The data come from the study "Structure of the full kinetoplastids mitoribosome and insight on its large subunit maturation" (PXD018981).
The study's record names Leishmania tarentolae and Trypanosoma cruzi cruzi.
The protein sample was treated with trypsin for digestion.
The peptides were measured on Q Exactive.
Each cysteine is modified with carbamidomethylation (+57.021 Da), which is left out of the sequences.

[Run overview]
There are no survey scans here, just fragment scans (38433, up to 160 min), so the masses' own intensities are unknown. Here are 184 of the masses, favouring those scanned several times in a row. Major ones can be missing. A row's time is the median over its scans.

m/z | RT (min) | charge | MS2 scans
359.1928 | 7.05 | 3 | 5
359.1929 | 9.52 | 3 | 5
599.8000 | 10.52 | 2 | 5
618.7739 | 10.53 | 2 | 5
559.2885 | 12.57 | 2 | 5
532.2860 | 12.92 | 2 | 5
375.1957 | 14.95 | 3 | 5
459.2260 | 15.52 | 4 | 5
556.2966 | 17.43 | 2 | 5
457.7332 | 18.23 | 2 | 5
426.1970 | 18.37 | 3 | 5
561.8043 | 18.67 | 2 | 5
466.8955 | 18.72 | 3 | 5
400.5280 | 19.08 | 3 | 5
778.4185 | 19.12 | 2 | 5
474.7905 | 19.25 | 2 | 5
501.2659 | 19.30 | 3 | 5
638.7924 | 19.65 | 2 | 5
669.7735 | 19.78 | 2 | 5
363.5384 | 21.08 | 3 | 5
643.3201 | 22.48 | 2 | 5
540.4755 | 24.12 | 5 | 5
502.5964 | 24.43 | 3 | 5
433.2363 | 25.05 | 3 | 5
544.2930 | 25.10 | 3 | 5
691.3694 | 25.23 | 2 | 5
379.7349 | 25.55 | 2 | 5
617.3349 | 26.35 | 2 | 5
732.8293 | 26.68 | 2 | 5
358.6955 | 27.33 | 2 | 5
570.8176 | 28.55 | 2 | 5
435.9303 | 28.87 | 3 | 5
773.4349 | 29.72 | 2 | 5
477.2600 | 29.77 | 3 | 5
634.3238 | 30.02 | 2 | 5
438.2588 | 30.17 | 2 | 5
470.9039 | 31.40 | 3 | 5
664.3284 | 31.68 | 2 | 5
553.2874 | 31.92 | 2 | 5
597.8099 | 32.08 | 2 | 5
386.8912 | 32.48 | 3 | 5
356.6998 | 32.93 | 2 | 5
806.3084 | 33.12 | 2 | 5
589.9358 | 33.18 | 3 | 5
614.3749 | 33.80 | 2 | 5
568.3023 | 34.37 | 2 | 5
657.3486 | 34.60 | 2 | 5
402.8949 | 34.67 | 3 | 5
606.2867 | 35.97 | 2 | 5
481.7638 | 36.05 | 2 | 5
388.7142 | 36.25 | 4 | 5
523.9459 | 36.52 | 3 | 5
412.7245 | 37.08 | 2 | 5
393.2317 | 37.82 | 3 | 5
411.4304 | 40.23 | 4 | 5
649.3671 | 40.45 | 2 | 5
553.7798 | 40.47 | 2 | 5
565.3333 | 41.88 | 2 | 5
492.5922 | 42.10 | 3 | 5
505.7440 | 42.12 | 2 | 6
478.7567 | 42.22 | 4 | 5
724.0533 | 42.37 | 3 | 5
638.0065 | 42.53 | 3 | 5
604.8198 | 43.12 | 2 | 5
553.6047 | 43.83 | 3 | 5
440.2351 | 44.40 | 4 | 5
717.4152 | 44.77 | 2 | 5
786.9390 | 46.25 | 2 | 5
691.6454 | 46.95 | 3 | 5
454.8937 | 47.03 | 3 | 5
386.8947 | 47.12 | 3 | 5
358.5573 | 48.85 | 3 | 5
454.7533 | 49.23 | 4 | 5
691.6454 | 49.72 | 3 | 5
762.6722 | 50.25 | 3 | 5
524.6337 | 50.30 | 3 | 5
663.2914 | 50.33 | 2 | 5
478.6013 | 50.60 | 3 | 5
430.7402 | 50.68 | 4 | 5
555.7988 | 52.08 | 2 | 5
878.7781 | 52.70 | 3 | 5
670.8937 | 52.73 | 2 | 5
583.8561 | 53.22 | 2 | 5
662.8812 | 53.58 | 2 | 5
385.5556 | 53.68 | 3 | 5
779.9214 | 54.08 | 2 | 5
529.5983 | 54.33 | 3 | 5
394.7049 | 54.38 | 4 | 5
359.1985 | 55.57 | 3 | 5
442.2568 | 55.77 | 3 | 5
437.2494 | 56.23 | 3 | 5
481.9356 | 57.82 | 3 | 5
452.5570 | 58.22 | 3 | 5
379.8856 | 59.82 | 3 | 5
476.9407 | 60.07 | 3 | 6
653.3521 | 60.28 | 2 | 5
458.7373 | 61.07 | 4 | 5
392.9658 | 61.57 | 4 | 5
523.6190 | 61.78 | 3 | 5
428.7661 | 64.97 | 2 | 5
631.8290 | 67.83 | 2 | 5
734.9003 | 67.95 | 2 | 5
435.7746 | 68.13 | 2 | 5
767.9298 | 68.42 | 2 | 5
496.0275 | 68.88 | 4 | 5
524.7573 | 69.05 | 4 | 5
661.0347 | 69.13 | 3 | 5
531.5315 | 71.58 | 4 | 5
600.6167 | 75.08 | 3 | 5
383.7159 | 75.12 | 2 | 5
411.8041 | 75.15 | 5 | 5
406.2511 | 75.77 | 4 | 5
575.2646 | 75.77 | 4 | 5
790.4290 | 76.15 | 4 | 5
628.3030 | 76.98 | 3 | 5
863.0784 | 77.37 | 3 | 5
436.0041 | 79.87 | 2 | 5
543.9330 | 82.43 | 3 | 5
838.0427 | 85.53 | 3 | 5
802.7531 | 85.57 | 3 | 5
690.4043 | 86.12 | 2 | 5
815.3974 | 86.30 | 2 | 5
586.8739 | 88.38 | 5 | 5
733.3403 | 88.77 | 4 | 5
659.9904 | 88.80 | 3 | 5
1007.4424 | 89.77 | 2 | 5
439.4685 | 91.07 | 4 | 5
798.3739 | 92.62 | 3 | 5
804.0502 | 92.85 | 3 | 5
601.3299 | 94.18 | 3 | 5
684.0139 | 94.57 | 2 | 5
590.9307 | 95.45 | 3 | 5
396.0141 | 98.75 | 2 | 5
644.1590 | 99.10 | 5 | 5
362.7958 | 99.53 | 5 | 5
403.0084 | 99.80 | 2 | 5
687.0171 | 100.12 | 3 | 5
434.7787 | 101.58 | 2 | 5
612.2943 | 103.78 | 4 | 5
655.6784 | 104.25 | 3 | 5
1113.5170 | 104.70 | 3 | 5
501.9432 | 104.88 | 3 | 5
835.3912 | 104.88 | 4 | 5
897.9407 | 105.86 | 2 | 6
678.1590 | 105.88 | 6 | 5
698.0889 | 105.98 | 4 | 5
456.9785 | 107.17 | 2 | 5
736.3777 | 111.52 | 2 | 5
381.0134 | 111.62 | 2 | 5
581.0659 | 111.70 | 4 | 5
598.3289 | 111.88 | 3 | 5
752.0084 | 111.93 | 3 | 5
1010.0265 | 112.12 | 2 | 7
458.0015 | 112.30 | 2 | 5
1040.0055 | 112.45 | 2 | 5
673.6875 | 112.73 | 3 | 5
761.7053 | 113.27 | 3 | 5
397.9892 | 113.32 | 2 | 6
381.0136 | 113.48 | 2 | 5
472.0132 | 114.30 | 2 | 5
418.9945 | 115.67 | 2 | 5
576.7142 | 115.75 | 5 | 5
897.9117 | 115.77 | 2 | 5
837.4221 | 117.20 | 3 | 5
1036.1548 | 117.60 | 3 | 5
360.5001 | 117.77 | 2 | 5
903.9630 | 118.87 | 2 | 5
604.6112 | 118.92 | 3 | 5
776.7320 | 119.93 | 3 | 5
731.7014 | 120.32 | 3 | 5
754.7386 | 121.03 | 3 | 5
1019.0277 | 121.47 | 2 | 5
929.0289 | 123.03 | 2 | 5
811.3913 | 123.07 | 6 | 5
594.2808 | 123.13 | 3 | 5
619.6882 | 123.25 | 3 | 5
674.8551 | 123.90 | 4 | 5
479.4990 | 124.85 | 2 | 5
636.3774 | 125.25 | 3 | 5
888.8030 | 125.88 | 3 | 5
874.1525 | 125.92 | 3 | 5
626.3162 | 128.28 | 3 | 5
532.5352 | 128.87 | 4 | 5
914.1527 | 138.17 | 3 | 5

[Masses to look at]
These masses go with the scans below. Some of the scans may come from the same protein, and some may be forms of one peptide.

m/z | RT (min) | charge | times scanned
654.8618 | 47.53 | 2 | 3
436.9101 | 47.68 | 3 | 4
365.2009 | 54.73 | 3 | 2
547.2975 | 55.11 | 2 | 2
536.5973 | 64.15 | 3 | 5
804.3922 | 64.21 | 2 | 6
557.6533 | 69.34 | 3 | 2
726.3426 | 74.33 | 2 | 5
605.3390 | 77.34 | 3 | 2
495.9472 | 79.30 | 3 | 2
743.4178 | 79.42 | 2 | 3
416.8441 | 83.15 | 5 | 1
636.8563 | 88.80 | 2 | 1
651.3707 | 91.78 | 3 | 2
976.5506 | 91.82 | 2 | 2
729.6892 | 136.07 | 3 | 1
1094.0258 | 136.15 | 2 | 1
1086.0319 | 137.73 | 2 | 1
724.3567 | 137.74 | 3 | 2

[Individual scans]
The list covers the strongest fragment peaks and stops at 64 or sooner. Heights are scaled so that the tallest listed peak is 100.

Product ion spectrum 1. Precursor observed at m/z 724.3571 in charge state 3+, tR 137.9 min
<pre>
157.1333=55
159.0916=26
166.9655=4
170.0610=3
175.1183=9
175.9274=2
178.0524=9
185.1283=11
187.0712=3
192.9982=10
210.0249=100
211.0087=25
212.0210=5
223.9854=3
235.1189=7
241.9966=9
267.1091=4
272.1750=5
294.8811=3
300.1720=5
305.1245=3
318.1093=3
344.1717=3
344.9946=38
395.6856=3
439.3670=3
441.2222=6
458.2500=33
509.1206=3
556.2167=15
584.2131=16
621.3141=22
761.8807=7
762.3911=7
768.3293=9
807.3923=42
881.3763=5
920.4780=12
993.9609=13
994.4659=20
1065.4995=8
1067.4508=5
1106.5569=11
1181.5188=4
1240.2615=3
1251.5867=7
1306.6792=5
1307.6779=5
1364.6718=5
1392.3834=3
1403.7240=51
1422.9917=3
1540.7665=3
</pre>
Hits: {"AIGEMEHPSIWLWYPWR": "confident"}
Annotated peaks:
y1 +R: 175.1183
y3 +PW: 458.2500
y4 +Y: 621.3141
y5 +W: 807.3923
y6 +L: 920.4780
y7 +W: 1106.5569
y9 +SI: 1306.6792
y10 +P: 1403.7240
y11 +H: 1540.7665
y15^2: 993.9609
b2 +AI: 185.1283
b7: 768.3293
b10 +PSI: 1065.4995
b11 +W: 1251.5867
b12 +L: 1364.6718
y2-NH3: 344.1717
y3-NH3: 441.2222
y5-NH3^2: 395.6856
y11-H2O^2: 761.8807
y11-NH3^2: 762.3911
a2: 157.1333
internal-GE: 187.0712
internal-HP: 235.1189
internal-EH: 267.1091
internal-IW-CO: 272.1750
internal-IW: 300.1720
internal-GEM: 318.1093
W immonium: 159.0916
y15^2 13C: 994.4659
y9 13C: 1307.6779

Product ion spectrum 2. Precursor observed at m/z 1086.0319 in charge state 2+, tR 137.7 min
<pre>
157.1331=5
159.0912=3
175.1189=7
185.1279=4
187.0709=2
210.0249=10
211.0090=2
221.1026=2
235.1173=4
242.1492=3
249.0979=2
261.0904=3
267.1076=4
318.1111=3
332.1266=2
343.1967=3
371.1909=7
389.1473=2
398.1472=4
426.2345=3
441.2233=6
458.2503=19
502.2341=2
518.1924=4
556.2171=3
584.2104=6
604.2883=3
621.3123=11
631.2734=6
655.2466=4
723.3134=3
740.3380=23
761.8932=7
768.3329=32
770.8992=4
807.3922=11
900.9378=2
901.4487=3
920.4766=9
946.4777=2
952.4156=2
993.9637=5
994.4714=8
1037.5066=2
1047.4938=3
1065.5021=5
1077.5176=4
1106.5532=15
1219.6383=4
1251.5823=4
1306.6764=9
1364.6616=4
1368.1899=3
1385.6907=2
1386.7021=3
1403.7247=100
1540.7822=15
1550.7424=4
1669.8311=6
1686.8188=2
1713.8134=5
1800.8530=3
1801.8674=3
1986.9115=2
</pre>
The same neutral mass as scan 1, at another charge and at about the same time. Shared peaks include scan 1's y4, y5, y6, y7, y9, y10, y11 and y15^2.
Hits: {"AIGEMEHPSIWLWYPWR": "confident"}
Annotated peaks:
y1 +R: 175.1189
y3 +PW: 458.2503
y4 +Y: 621.3123
y5 +W: 807.3922
y6 +L: 920.4766
y7 +W: 1106.5532
y8 +I: 1219.6383
y9 +S: 1306.6764
y10 +P: 1403.7247
y11 +H: 1540.7822
y11^2: 770.8992
y12 +E: 1669.8311
y13 +M: 1800.8530
y13^2: 900.9378
y15 +GE: 1986.9115
y15^2: 993.9637
b2 +AI: 185.1279
b3 +G: 242.1492
b4 +E: 371.1909
b5 +M: 502.2341
b6 +E: 631.2734
b7 +H: 768.3329
b9 +PS: 952.4156
b10 +I: 1065.5021
b11 +W: 1251.5823
b12 +L: 1364.6616
b13 +W: 1550.7424
b14 +Y: 1713.8134
y3-NH3: 441.2233
y4-NH3: 604.2883
y10-NH3: 1386.7021
y11-H2O^2: 761.8932
b10-H2O: 1047.4938
a2: 157.1331
a4: 343.1967
a7: 740.3380
a10: 1037.5066
precursor-NH3^2: 1077.5176
internal-GE: 187.0709
internal-HP: 235.1173
internal-EH-H2O: 249.0979
internal-EM: 261.0904
internal-EH: 267.1076
internal-GEM: 318.1111
internal-MEH: 398.1472
W immonium: 159.0912
y15^2 13C: 994.4714
y13 13C: 1801.8674

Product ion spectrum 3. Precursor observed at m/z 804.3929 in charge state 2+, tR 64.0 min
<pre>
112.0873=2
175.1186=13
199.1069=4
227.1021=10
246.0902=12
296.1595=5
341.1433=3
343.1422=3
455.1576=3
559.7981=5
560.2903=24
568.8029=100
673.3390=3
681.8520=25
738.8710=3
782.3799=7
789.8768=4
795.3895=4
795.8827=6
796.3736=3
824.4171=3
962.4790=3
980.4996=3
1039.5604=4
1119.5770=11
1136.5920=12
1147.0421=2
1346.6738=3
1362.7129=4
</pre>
Hits: {"MNPEPPTPGMPQRR": "fairly confident"}
Annotated peaks:
y1 +R: 175.1186
y10: 1136.5920
y10^2: 568.8029
y12^2 +PE: 681.8520
y13^2 +N: 738.8710
b2 +MN: 246.0902
b3 +P: 343.1422
y7-NH3: 824.4171
y10-NH3: 1119.5770
y10-H2O^2: 559.7981
y10-NH3^2: 560.2903
y12-NH3^2: 673.3390
b4-NH3: 455.1576
precursor-H2O^2: 795.3895
precursor-NH3^2: 795.8827
internal-PT: 199.1069
internal-PE: 227.1021
internal-PPT: 296.1595
internal-NPE: 341.1433
R-NH3 immonium: 112.0873

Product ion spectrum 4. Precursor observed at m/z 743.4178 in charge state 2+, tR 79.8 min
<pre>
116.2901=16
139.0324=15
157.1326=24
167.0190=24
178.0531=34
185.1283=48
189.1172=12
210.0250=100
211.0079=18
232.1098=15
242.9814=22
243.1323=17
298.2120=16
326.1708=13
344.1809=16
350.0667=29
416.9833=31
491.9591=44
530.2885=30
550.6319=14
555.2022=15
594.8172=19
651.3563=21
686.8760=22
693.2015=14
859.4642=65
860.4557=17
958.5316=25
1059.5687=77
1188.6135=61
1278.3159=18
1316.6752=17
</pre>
Hits: {"IAIETVDGEVVKGR": "fairly confident"}
Annotated peaks:
y8: 859.4642
y9 +V: 958.5316
y10 +T: 1059.5687
y10^2: 530.2885
y11 +E: 1188.6135
y11^2: 594.8172
y12^2 +I: 651.3563
y13^2 +A: 686.8760
b2 +IA: 185.1283
b3 +I: 298.2120
a2: 157.1326
internal-IE: 243.1323
internal-IET-H2O: 326.1708
internal-IET: 344.1809

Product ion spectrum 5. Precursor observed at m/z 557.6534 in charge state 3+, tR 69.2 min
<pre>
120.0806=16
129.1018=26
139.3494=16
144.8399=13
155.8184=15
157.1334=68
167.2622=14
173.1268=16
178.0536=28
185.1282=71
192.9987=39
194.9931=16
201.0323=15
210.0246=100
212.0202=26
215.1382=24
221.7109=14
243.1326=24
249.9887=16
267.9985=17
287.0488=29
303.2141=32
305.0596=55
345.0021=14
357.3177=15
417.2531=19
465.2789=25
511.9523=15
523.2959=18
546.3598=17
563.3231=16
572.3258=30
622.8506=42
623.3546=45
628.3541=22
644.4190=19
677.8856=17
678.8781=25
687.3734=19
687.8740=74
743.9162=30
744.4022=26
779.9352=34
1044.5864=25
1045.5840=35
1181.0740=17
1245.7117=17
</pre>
Compared with scan 4, this peptide measures about 185.12 Da heavier. Recurring here: scan 4's b2. Shifted by that mass, divided by the ion's charge: scan 4's y8 to 1044.5864 (y10 here), y10^2 to 622.8506 (y12^2 here), y11^2 to 687.3734 (y13^2 here), y12^2 to 743.9162 (y14^2 here).
Hits: {"IAIETVDGEVVKGRGK": "confident"}
Annotated peaks:
y4: 417.2531
y6 +VK: 644.4190
y9^2 +GEV: 465.2789
y10 +D: 1044.5864
y11^2 +V: 572.3258
y12^2 +T: 622.8506
y13^2 +E: 687.3734
y14^2 +I: 743.9162
b2 +IA: 185.1282
y1-H2O: 129.1018
y11-H2O^2: 563.3231
a2: 157.1334
y12^2 13C: 623.3546

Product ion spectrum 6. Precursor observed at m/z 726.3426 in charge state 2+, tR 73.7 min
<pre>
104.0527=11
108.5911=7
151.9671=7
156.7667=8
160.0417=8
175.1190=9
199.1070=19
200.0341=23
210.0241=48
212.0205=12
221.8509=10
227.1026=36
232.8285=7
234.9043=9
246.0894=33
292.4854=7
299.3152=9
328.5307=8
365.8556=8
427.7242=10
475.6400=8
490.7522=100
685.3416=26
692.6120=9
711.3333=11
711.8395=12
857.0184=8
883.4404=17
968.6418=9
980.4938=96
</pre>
Compared with scan 3, the neutral mass is about 156.10 Da lighter. Shared peaks include scan 3's b2 and y1. Moved by the same mass, divided by the ion's charge: that scan's y10 to 980.4938 (y9 here), y10^2 to 490.7522 (y9^2 here).
Hits: {"MNPEPPTPGMPQR": "fairly confident"}
Annotated peaks:
y1 +R: 175.1190
y6: 685.3416
y8 +PT: 883.4404
y9 +P: 980.4938
y9^2: 490.7522
b2 +MN: 246.0894
internal-PT: 199.1070
internal-PE: 227.1026
M immonium: 104.0527

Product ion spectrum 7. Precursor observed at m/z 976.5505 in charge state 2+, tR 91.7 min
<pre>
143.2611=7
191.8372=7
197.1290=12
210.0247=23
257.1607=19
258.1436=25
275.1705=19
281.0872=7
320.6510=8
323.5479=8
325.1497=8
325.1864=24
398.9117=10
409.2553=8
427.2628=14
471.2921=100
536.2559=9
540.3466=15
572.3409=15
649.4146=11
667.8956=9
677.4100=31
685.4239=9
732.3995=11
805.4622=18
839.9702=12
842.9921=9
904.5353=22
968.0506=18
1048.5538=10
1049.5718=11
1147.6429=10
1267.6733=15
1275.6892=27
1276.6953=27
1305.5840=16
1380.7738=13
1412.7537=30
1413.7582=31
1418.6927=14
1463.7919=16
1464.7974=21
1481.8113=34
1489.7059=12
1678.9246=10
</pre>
Hits: {"ALKNLHGAVFTDLTPVQK": "confident"}
Annotated peaks:
y2 +QK: 275.1705
y4 +PV: 471.2921
y5 +T: 572.3409
y6 +L: 685.4239
y9 +FTD: 1048.5538
y10 +V: 1147.6429
y12 +GA: 1275.6892
y13 +H: 1412.7537
b4: 427.2628
b5 +L: 540.3466
b6 +H: 677.4100
b8 +GA: 805.4622
b9 +V: 904.5353
b12 +FTD: 1267.6733
b13 +L: 1380.7738
b14 +T: 1481.8113
y2-H2O: 257.1607
y2-NH3: 258.1436
b4-H2O: 409.2553
b14-H2O: 1463.7919
b14-NH3: 1464.7974
b14-H2O^2: 732.3995
a6: 649.4146
precursor-NH3^2: 968.0506
internal-PV: 197.1290
internal-PVQ: 325.1864
y12 13C: 1276.6953
y13 13C: 1413.7582

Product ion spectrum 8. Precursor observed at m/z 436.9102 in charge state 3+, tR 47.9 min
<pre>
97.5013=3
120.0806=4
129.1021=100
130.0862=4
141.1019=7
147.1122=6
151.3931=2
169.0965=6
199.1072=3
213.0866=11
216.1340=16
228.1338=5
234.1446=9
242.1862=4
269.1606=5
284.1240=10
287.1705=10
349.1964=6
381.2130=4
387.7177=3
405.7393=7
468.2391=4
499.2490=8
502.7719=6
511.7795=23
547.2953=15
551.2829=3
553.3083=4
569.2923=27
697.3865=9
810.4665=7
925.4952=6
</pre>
Hits: {"SKAPDLKTSFSK": "confident"}
Annotated peaks:
y1 +K: 147.1122
y2 +S: 234.1446
y3 +F: 381.2130
y4 +S: 468.2391
y5 +T: 569.2923
y6 +K: 697.3865
y6^2: 349.1964
y7 +L: 810.4665
y7^2: 405.7393
y8 +D: 925.4952
y9^2 +P: 511.7795
y10^2 +A: 547.2953
b2 +SK: 216.1340
b3 +A: 287.1705
b5 +PD: 499.2490
y1-H2O: 129.1021
y1-NH3: 130.0862
y5-H2O: 551.2829
y9-H2O^2: 502.7719
b2-NH3: 199.1072
b3-H2O: 269.1606
internal-AP-CO: 141.1019
internal-AP: 169.0965
internal-PD: 213.0866
internal-LK: 242.1862
internal-APD: 284.1240
F immonium: 120.0806

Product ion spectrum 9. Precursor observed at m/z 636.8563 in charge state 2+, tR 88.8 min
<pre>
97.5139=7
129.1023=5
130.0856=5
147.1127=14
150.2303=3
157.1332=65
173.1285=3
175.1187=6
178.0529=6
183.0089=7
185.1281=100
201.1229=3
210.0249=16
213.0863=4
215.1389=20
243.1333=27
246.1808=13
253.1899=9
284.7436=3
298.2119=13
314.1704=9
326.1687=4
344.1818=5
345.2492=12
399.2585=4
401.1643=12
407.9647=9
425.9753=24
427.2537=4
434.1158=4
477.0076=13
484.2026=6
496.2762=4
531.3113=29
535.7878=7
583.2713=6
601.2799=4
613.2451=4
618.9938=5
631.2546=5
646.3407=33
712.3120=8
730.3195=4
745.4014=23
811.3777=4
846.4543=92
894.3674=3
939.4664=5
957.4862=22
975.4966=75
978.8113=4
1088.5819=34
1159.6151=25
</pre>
Relative to scan 4, the neutral mass is about 213.12 Da lighter. Recurring here: scan 4's b2 and b3. Moved by the same mass: that scan's y8 to 646.3407 (y6 here), y9 to 745.4014 (y7 here), y10 to 846.4543 (y8 here), y11 to 975.4966 (y9 here).
Hits: {"IAIETVDGEVVK": "confident"}
Annotated peaks:
y1 +K: 147.1127
y2 +V: 246.1808
y3 +V: 345.2492
y5 +GE: 531.3113
y6 +D: 646.3407
y7 +V: 745.4014
y8 +T: 846.4543
y9 +E: 975.4966
y10 +I: 1088.5819
y11 +A: 1159.6151
b2 +IA: 185.1281
b3 +I: 298.2119
b4 +E: 427.2537
y1-H2O: 129.1023
y1-NH3: 130.0856
y9-H2O: 957.4862
y10-H2O^2: 535.7878
a2: 157.1332
a4: 399.2585
internal-TV-CO: 173.1285
internal-TV: 201.1229
internal-IE-CO: 215.1389
internal-IE: 243.1333
internal-AIE: 314.1704
internal-IET-H2O: 326.1687
internal-IET: 344.1818
internal-VDGE: 401.1643

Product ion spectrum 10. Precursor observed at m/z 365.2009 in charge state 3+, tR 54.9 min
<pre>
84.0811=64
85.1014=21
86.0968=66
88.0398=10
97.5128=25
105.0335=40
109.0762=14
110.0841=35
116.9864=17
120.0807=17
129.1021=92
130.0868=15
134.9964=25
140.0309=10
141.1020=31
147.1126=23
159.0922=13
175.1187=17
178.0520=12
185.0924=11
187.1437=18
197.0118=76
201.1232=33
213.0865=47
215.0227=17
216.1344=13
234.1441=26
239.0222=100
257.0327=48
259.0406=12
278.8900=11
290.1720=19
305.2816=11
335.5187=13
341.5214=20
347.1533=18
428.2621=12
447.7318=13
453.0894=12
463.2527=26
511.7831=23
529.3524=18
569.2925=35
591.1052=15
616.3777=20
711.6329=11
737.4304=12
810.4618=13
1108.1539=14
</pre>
Against scan 8, the neutral mass is about 215.13 Da lighter. Shared peaks include scan 8's y1, y2, y5 and y9^2.
Hits: {"APDLKTSFSK": "confident"}
Annotated peaks:
y1 +K: 147.1126
y2 +S: 234.1441
y5 +TSF: 569.2925
y8^2 +DLK: 463.2527
y9^2 +P: 511.7831
y9^3: 341.5214
y1-H2O: 129.1021
y1-NH3: 130.0868
y2-H2O: 216.1344
a2: 141.1020
K-NH3 immonium: 84.0811
L/I immonium: 86.0968
D immonium: 88.0398
F immonium: 120.0807

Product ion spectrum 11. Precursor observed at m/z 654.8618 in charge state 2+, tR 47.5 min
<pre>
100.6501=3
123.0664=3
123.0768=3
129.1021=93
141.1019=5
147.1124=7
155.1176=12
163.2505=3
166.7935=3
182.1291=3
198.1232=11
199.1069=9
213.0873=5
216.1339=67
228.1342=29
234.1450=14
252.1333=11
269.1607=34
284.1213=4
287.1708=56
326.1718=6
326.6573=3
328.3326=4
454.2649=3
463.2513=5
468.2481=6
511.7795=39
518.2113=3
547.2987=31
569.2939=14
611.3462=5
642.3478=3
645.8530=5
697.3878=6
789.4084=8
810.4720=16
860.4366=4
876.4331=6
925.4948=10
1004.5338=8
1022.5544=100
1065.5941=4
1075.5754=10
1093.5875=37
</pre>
Same neutral mass as scan 8, in a different charge state and at about the same time. Shared peaks include scan 8's y2, y4, y5, y6, y7, y8, y9^2 and y10^2.
Hits: {"SKAPDLKTSFSK": "confident"}
Annotated peaks:
y1 +K: 147.1124
y2 +S: 234.1450
y4 +SF: 468.2481
y5 +T: 569.2939
y6 +K: 697.3878
y7 +L: 810.4720
y8 +D: 925.4948
y8^2: 463.2513
y9 +P: 1022.5544
y9^2: 511.7795
y10 +A: 1093.5875
y10^2: 547.2987
y11^2 +K: 611.3462
b2 +SK: 216.1339
b3 +A: 287.1708
b10: 1075.5754
y1-H2O: 129.1021
y9-H2O: 1004.5338
b2-H2O: 198.1232
b2-NH3: 199.1069
b3-H2O: 269.1607
precursor-H2O^2: 645.8530
internal-PD: 213.0873
internal-PDL: 326.1718
internal-PDLK: 454.2649
internal-PDLKTS: 642.3478

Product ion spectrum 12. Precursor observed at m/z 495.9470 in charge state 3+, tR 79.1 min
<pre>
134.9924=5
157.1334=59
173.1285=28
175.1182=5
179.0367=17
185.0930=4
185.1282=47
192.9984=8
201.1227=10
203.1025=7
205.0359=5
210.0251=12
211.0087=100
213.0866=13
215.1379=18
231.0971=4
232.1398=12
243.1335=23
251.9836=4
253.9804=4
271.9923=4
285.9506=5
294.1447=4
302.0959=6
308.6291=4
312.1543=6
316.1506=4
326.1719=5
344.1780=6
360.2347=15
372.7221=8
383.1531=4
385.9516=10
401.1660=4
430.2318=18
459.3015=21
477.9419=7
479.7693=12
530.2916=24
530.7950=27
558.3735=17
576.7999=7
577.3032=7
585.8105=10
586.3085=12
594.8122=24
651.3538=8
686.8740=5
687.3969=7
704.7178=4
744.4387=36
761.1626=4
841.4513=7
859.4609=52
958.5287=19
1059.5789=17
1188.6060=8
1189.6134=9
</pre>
The same neutral mass as scan 4, in a different charge state. The peaks in common include that scan's y8, y9, y10, y10^2, y11, y11^2, y12^2 and y13^2.
Hits: {"IAIETVDGEVVKGR": "confident"}
Annotated peaks:
y1 +R: 175.1182
y2 +G: 232.1398
y3 +K: 360.2347
y4 +V: 459.3015
y5 +V: 558.3735
y7 +GE: 744.4387
y7^2: 372.7221
y8 +D: 859.4609
y8^2: 430.2318
y9 +V: 958.5287
y9^2: 479.7693
y10 +T: 1059.5789
y10^2: 530.2916
y11 +E: 1188.6060
y11^2: 594.8122
y12^2 +I: 651.3538
y13^2 +A: 686.8740
b2 +IA: 185.1282
y8-H2O: 841.4513
y11-H2O^2: 585.8105
a2: 157.1334
internal-TV-CO: 173.1285
internal-TV: 201.1227
internal-ET-CO: 203.1025
internal-ET-H2O: 213.0866
internal-IE-CO: 215.1379
internal-ET: 231.0971
internal-IE: 243.1335
internal-DGE: 302.0959
internal-TVD: 316.1506
internal-IET-H2O: 326.1719
internal-IET: 344.1780
internal-VDGE: 401.1660
y10^2 13C: 530.7950
y11-H2O^2 13C: 586.3085
y11 13C: 1189.6134

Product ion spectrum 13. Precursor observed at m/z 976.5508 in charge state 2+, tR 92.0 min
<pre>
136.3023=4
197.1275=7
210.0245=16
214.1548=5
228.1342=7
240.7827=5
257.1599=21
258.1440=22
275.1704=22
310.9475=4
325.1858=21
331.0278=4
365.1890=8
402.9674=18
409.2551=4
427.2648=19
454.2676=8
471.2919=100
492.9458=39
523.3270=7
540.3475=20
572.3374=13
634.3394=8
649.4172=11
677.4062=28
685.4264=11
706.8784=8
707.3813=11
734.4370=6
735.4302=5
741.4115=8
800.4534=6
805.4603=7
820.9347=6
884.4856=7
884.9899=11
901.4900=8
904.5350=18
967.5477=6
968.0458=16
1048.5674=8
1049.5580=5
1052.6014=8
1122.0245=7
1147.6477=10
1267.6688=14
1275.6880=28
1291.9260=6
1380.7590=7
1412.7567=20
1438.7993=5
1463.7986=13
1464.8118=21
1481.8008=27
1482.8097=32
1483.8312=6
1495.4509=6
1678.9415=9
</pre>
The same precursor as scan 7 and at about the same time. The peaks in common include that scan's y2, y4, y5, y6, y9, y10, y12 and y13.
Hits: {"ALKNLHGAVFTDLTPVQK": "confident"}
Annotated peaks:
y2 +QK: 275.1704
y4 +PV: 471.2919
y5 +T: 572.3374
y6 +L: 685.4264
y7 +D: 800.4534
y8 +T: 901.4900
y9 +F: 1048.5674
y10 +V: 1147.6477
y12 +GA: 1275.6880
y13 +H: 1412.7567
y13^2: 706.8784
y16^2 +KNL: 884.4856
b4: 427.2648
b5 +L: 540.3475
b6 +H: 677.4062
b7 +G: 734.4370
b8 +A: 805.4603
b9 +V: 904.5350
b12 +FTD: 1267.6688
b12^2: 634.3394
b13 +L: 1380.7590
b14 +T: 1481.8008
b14^2: 741.4115
y2-H2O: 257.1599
y2-NH3: 258.1440
y4-NH3: 454.2676
b4-H2O: 409.2551
b5-NH3: 523.3270
b14-H2O: 1463.7986
precursor-H2O^2: 967.5477
precursor-NH3^2: 968.0458
internal-PV: 197.1275
internal-NL: 228.1342
internal-PVQ: 325.1858
internal-NLH: 365.1890
y13^2 13C: 707.3813
y16^2 13C: 884.9899
b14-H2O 13C: 1464.8118
b14 13C: 1482.8097

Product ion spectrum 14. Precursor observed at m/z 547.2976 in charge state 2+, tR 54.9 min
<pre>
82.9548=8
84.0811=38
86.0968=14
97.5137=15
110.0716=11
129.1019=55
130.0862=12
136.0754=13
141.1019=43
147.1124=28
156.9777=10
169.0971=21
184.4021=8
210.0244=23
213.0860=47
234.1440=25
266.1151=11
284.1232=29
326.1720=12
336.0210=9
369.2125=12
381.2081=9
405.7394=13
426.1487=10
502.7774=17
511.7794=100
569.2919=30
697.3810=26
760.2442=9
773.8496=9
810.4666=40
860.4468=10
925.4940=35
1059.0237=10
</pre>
Same neutral mass as scan 10, at another charge and at about the same time. Shared peaks include scan 10's y1, y2, y5 and y9^2.
Hits: {"APDLKTSFSK": "confident"}
Annotated peaks:
y1 +K: 147.1124
y2 +S: 234.1440
y3 +F: 381.2081
y5 +TS: 569.2919
y6 +K: 697.3810
y7 +L: 810.4666
y7^2: 405.7394
y8 +D: 925.4940
y9^2 +P: 511.7794
b2 +AP: 169.0971
b3 +D: 284.1232
b8: 860.4468
y1-H2O: 129.1019
y1-NH3: 130.0862
y9-H2O^2: 502.7774
b3-H2O: 266.1151
a2: 141.1019
internal-PD: 213.0860
internal-PDL: 326.1720
K-NH3 immonium: 84.0811
L/I immonium: 86.0968

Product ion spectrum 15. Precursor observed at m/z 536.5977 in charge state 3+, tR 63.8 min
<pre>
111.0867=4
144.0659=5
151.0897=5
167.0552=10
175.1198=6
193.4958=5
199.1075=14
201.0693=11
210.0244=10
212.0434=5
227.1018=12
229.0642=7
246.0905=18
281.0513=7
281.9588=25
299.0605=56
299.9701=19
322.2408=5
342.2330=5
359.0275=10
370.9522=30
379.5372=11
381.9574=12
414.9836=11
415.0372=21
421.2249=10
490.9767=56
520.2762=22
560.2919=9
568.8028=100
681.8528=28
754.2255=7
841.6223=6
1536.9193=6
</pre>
Same neutral mass as scan 3, at another charge and at about the same time. Recurring here: scan 3's b2, y1, y10^2 and y12^2.
Hits: {"MNPEPPTPGMPQRR": "fairly confident"}
Annotated peaks:
y1 +R: 175.1198
y7^2: 421.2249
y9^2 +PT: 520.2762
y10^2 +P: 568.8028
y12^2 +PE: 681.8528
b2 +MN: 246.0905
y10-NH3^2: 560.2919
b2-NH3: 229.0642

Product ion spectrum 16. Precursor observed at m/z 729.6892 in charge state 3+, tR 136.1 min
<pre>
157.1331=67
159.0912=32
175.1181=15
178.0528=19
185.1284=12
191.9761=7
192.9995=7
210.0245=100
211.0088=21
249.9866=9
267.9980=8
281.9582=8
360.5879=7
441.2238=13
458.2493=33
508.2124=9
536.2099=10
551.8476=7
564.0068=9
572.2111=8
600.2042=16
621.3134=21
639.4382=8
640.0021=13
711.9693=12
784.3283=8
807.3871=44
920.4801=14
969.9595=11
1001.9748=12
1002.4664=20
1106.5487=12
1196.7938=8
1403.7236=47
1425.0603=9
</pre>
Relative to scan 1, this peptide measures about 16.00 Da heavier. Recurring here: scan 1's b2, y1, y3, y4, y5, y6, y7 and y10. Moved by the same mass, divided by the ion's charge: that scan's b7 to 784.3283, y15^2 to 1001.9748.
Hits: {"AIGEM[Oxidation]EHPSIWLWYPWR": "confident"}
Annotated peaks:
y1 +R: 175.1181
y3 +PW: 458.2493
y4 +Y: 621.3134
y5 +W: 807.3871
y6 +L: 920.4801
y7 +W: 1106.5487
y10 +PSI: 1403.7236
y15^2: 1001.9748
b2 +AI: 185.1284
b7: 784.3283
y3-NH3: 441.2238
a2: 157.1331
W immonium: 159.0912

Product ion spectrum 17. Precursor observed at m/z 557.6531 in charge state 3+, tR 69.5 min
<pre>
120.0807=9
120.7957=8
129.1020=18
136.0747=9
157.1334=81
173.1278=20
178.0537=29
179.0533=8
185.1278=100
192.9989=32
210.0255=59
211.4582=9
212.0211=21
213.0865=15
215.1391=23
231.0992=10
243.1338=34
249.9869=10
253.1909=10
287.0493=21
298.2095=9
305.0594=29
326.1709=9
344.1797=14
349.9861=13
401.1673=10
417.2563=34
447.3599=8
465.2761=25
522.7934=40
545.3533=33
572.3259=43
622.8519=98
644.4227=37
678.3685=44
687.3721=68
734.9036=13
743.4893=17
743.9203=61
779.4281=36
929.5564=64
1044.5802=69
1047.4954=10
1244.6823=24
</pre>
Same precursor as scan 5 and at about the same time. Recurring here: that scan's y4, y6, y9^2, y10, y11^2, y12^2, y13^2 and y14^2.
Hits: {"IAIETVDGEVVKGRGK": "confident"}
Annotated peaks:
y4: 417.2563
y5 +K: 545.3533
y6 +V: 644.4227
y7 +V: 743.4893
y9 +GE: 929.5564
y9^2: 465.2761
y10 +D: 1044.5802
y10^2: 522.7934
y11^2 +V: 572.3259
y12 +T: 1244.6823
y12^2: 622.8519
y13^2 +E: 687.3721
y14^2 +I: 743.9203
y15^2 +A: 779.4281
b2 +IA: 185.1278
b3 +I: 298.2095
y1-H2O: 129.1020
y13-H2O^2: 678.3685
y14-H2O^2: 734.9036
a2: 157.1334
internal-ET-H2O: 213.0865
internal-IE-CO: 215.1391
internal-ET: 231.0992
internal-IE: 243.1338
internal-IET-H2O: 326.1709
internal-IET: 344.1797
internal-VDGE: 401.1673

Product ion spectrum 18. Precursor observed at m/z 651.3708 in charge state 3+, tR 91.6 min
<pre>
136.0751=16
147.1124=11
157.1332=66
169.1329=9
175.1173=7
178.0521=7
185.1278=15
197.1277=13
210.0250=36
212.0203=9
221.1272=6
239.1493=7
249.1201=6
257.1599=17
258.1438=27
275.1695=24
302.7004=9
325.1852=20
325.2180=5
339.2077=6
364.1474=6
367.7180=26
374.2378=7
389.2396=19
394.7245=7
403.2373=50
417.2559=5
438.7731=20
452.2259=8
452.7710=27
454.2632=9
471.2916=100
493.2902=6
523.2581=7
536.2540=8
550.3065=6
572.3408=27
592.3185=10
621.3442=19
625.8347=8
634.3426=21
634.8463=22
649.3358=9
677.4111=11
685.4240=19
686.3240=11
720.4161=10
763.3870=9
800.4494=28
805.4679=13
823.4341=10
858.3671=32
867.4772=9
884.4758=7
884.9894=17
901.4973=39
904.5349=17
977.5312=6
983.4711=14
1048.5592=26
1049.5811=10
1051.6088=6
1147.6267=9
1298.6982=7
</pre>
The same neutral mass as scan 13, in a different charge state and at about the same time. Shared peaks include scan 13's y2, y4, y5, y6, y7, y8, y9 and y10.
Hits: {"ALKNLHGAVFTDLTPVQK": "confident"}
Annotated peaks:
y1 +K: 147.1124
y2 +Q: 275.1695
y3 +V: 374.2378
y4 +P: 471.2916
y5 +T: 572.3408
y6 +L: 685.4240
y7 +D: 800.4494
y8 +T: 901.4973
y9 +F: 1048.5592
y10 +V: 1147.6267
b2 +AL: 185.1278
b6: 677.4111
b6^2: 339.2077
b7^2 +G: 367.7180
b8 +A: 805.4679
b8^2: 403.2373
b9 +V: 904.5349
b9^2: 452.7710
b10 +F: 1051.6088
b12^2 +TD: 634.3426
y2-H2O: 257.1599
y2-NH3: 258.1438
y4-NH3: 454.2632
b8-NH3^2: 394.7245
b12-NH3^2: 625.8347
a2: 157.1332
internal-PV-CO: 169.1329
internal-PV: 197.1277
internal-PVQ: 325.1852
internal-FTD: 364.1474
internal-KNLH: 493.2902
b12^2 13C: 634.8463

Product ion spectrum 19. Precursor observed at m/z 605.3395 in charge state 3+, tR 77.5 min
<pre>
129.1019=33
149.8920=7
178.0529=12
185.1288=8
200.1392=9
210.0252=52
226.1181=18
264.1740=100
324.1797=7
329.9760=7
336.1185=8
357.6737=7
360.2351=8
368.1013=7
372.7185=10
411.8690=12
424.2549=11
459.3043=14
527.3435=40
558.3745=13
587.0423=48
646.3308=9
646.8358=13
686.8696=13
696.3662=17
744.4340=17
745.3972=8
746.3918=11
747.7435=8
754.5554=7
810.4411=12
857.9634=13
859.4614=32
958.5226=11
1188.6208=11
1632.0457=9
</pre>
Against scan 4, the neutral mass is about 328.18 Da heavier. Recurring here: that scan's y8, y9, y11 and y13^2.
Hits: {"AEKIAIETVDGEVVKGR": "confident"}
Annotated peaks:
y3 +KGR: 360.2351
y4 +V: 459.3043
y5 +V: 558.3745
y7 +GE: 744.4340
y7^2: 372.7185
y8 +D: 859.4614
y9 +V: 958.5226
y11 +ET: 1188.6208
y13^2 +AI: 686.8696
b4-H2O: 424.2549

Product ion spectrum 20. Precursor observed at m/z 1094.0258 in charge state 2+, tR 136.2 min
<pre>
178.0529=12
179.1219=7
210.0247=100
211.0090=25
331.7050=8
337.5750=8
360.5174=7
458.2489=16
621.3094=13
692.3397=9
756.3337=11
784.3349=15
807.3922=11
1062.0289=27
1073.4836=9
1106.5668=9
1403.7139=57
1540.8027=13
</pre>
The same neutral mass as scan 16, at another charge and at about the same time. The peaks in common include that scan's b7, y3, y4, y5, y7 and y10.
Hits: {"AIGEM[Oxidation]EHPSIWLWYPWR": "fairly confident"}
Annotated peaks:
y3 +PWR: 458.2489
y4 +Y: 621.3094
y5 +W: 807.3922
y7 +WL: 1106.5668
y10 +PSI: 1403.7139
y11 +H: 1540.8027
b7: 784.3349
a7: 756.3337
precursor-CH4SO^2: 1062.0289

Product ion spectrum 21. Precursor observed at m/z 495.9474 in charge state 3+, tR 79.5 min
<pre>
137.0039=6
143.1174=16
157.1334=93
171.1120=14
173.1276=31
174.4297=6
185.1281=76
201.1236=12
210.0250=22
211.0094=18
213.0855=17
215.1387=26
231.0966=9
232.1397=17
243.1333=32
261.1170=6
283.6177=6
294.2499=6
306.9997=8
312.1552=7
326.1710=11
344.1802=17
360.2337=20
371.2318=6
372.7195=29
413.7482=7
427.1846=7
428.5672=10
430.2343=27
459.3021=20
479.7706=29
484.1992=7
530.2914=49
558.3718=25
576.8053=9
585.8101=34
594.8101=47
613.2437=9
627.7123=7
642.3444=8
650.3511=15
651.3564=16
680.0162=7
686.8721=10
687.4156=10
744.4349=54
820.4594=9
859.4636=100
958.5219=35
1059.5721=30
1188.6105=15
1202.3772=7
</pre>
Same neutral mass as scan 4, at another charge and at about the same time. Shared peaks include scan 4's y8, y9, y10, y10^2, y11, y11^2, y12^2 and y13^2.
Hits: {"IAIETVDGEVVKGR": "confident"}
Annotated peaks:
y2 +GR: 232.1397
y3 +K: 360.2337
y4 +V: 459.3021
y5 +V: 558.3718
y6 +E: 687.4156
y7 +G: 744.4349
y7^2: 372.7195
y8 +D: 859.4636
y8^2: 430.2343
y9 +V: 958.5219
y9^2: 479.7706
y10 +T: 1059.5721
y10^2: 530.2914
y11 +E: 1188.6105
y11^2: 594.8101
y12^2 +I: 651.3564
y13^2 +A: 686.8721
b2 +IA: 185.1281
y11-H2O^2: 585.8101
y12-H2O^2: 642.3444
a2: 157.1334
internal-TV-CO: 173.1276
internal-TV: 201.1236
internal-ET-H2O: 213.0855
internal-IE-CO: 215.1387
internal-ET: 231.0966
internal-IE: 243.1333
internal-IET-H2O: 326.1710
internal-IET: 344.1802

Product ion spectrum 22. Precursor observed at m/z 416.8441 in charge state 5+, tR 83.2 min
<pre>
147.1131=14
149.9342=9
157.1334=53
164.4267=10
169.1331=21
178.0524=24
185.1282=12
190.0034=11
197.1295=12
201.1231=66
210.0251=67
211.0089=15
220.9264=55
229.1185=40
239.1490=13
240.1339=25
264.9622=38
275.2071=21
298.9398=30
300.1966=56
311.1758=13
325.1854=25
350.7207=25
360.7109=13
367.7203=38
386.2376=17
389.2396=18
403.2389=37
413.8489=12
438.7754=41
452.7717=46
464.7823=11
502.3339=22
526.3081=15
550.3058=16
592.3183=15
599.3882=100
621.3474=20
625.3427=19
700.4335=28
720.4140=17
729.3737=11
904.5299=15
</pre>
Compared with scan 18, the neutral mass is about 128.09 Da heavier. Shared peaks include that scan's b2, b7^2, b8^2, b9, b9^2 and y1. Shifted by that mass: scan 18's y3 to 502.3339 (y4 here), y4 to 599.3882 (y5 here), y5 to 700.4335 (y6 here).
Hits: {"ALKNLHGAVFTDLTPVQKK": "confident"}
Annotated peaks:
y1 +K: 147.1131
y2 +K: 275.2071
y4 +VQ: 502.3339
y5 +P: 599.3882
y5^2: 300.1966
y6 +T: 700.4335
y6^2: 350.7207
y8^2 +DL: 464.7823
b2 +AL: 185.1282
b7^2: 367.7203
b8^2 +A: 403.2389
b9 +V: 904.5299
b9^2: 452.7717
b10^2 +F: 526.3081
y3-NH3: 386.2376
b12-H2O^2: 625.3427
a2: 157.1334
internal-PV-CO: 169.1331
internal-PV: 197.1295
internal-DL-CO: 201.1231
internal-DL: 229.1185
internal-PVQ: 325.1854

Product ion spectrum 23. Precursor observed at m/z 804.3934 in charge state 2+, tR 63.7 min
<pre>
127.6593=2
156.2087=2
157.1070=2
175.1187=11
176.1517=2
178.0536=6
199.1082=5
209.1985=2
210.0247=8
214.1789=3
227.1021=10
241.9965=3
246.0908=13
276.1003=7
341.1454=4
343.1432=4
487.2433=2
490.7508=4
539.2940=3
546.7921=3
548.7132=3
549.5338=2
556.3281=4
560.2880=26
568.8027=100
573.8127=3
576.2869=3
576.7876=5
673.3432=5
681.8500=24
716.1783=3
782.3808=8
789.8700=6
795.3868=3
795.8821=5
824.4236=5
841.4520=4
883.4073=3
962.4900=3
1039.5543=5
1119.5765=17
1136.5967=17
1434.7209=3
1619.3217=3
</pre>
The same neutral mass as scan 15, at another charge and at about the same time. The peaks in common include that scan's b2, y1, y10^2 and y12^2.
Hits: {"MNPEPPTPGMPQRR": "confident"}
Annotated peaks:
y1 +R: 175.1187
y4 +PQR: 556.3281
y7 +PGM: 841.4520
y9 +PT: 1039.5543
y10 +P: 1136.5967
y10^2: 568.8027
y12^2 +PE: 681.8500
b2 +MN: 246.0908
b3 +P: 343.1432
y1-H2O: 157.1070
y7-NH3: 824.4236
y10-NH3: 1119.5765
y10-NH3^2: 560.2880
y12-NH3^2: 673.3432
precursor-H2O^2: 795.3868
precursor-NH3^2: 795.8821
internal-PT: 199.1082
internal-PE: 227.1021
internal-NPE: 341.1454

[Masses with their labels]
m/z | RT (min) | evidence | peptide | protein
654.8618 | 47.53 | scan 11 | SKAPDLKTSFSK | Uncharacterized protein (A0A2V2WLL9)
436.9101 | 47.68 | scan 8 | SKAPDLKTSFSK | Uncharacterized protein (A0A2V2WLL9)
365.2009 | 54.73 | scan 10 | APDLKTSFSK | Uncharacterized protein (A0A2V2WLL9)
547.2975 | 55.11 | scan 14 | APDLKTSFSK | Uncharacterized protein (A0A2V2WLL9)
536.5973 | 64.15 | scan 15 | MNPEPPTPGMPQRR | Uncharacterized protein (A0A2V2WLL9)
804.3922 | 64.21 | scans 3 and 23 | MNPEPPTPGMPQRR | Uncharacterized protein (A0A2V2WLL9)
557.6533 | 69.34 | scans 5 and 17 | IAIETVDGEVVKGRGK | Uncharacterized protein (A0A2V2WLL9)
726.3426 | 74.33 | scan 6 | MNPEPPTPGMPQR | Uncharacterized protein (A0A2V2WLL9)
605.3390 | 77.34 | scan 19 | AEKIAIETVDGEVVKGR | Uncharacterized protein (A0A2V2WLL9)
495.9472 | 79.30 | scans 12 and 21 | IAIETVDGEVVKGR | Uncharacterized protein (A0A2V2WLL9)
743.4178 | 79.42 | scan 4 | IAIETVDGEVVKGR | Uncharacterized protein (A0A2V2WLL9)
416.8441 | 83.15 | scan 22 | ALKNLHGAVFTDLTPVQKK | Uncharacterized protein (A0A2V2WLL9)
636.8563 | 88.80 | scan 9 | IAIETVDGEVVK | Uncharacterized protein (A0A2V2WLL9)
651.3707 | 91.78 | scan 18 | ALKNLHGAVFTDLTPVQK | Uncharacterized protein (A0A2V2WLL9)
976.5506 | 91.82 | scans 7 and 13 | ALKNLHGAVFTDLTPVQK | Uncharacterized protein (A0A2V2WLL9)
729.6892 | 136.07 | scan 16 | AIGEM[Oxidation]EHPSIWLWYPWR | Uncharacterized protein (A0A2V2WLL9)
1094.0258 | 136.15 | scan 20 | AIGEM[Oxidation]EHPSIWLWYPWR | Uncharacterized protein (A0A2V2WLL9)
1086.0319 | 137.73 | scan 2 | AIGEMEHPSIWLWYPWR | Uncharacterized protein (A0A2V2WLL9)
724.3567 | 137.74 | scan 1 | AIGEMEHPSIWLWYPWR | Uncharacterized protein (A0A2V2WLL9)

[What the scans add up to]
- Scans 1, 2, 3, 4, 5, 6, 7, 8, 9, 10, 11, 12, 13, 14, 15, 16, 17, 18, 19, 20, 21, 22 and 23: 11 peptides of Uncharacterized protein (C3747_87g53, A0A2V2WLL9, Trypanosoma cruzi). These scans cover residues 16-27, 34-52 and 64-113 of its 429 residues.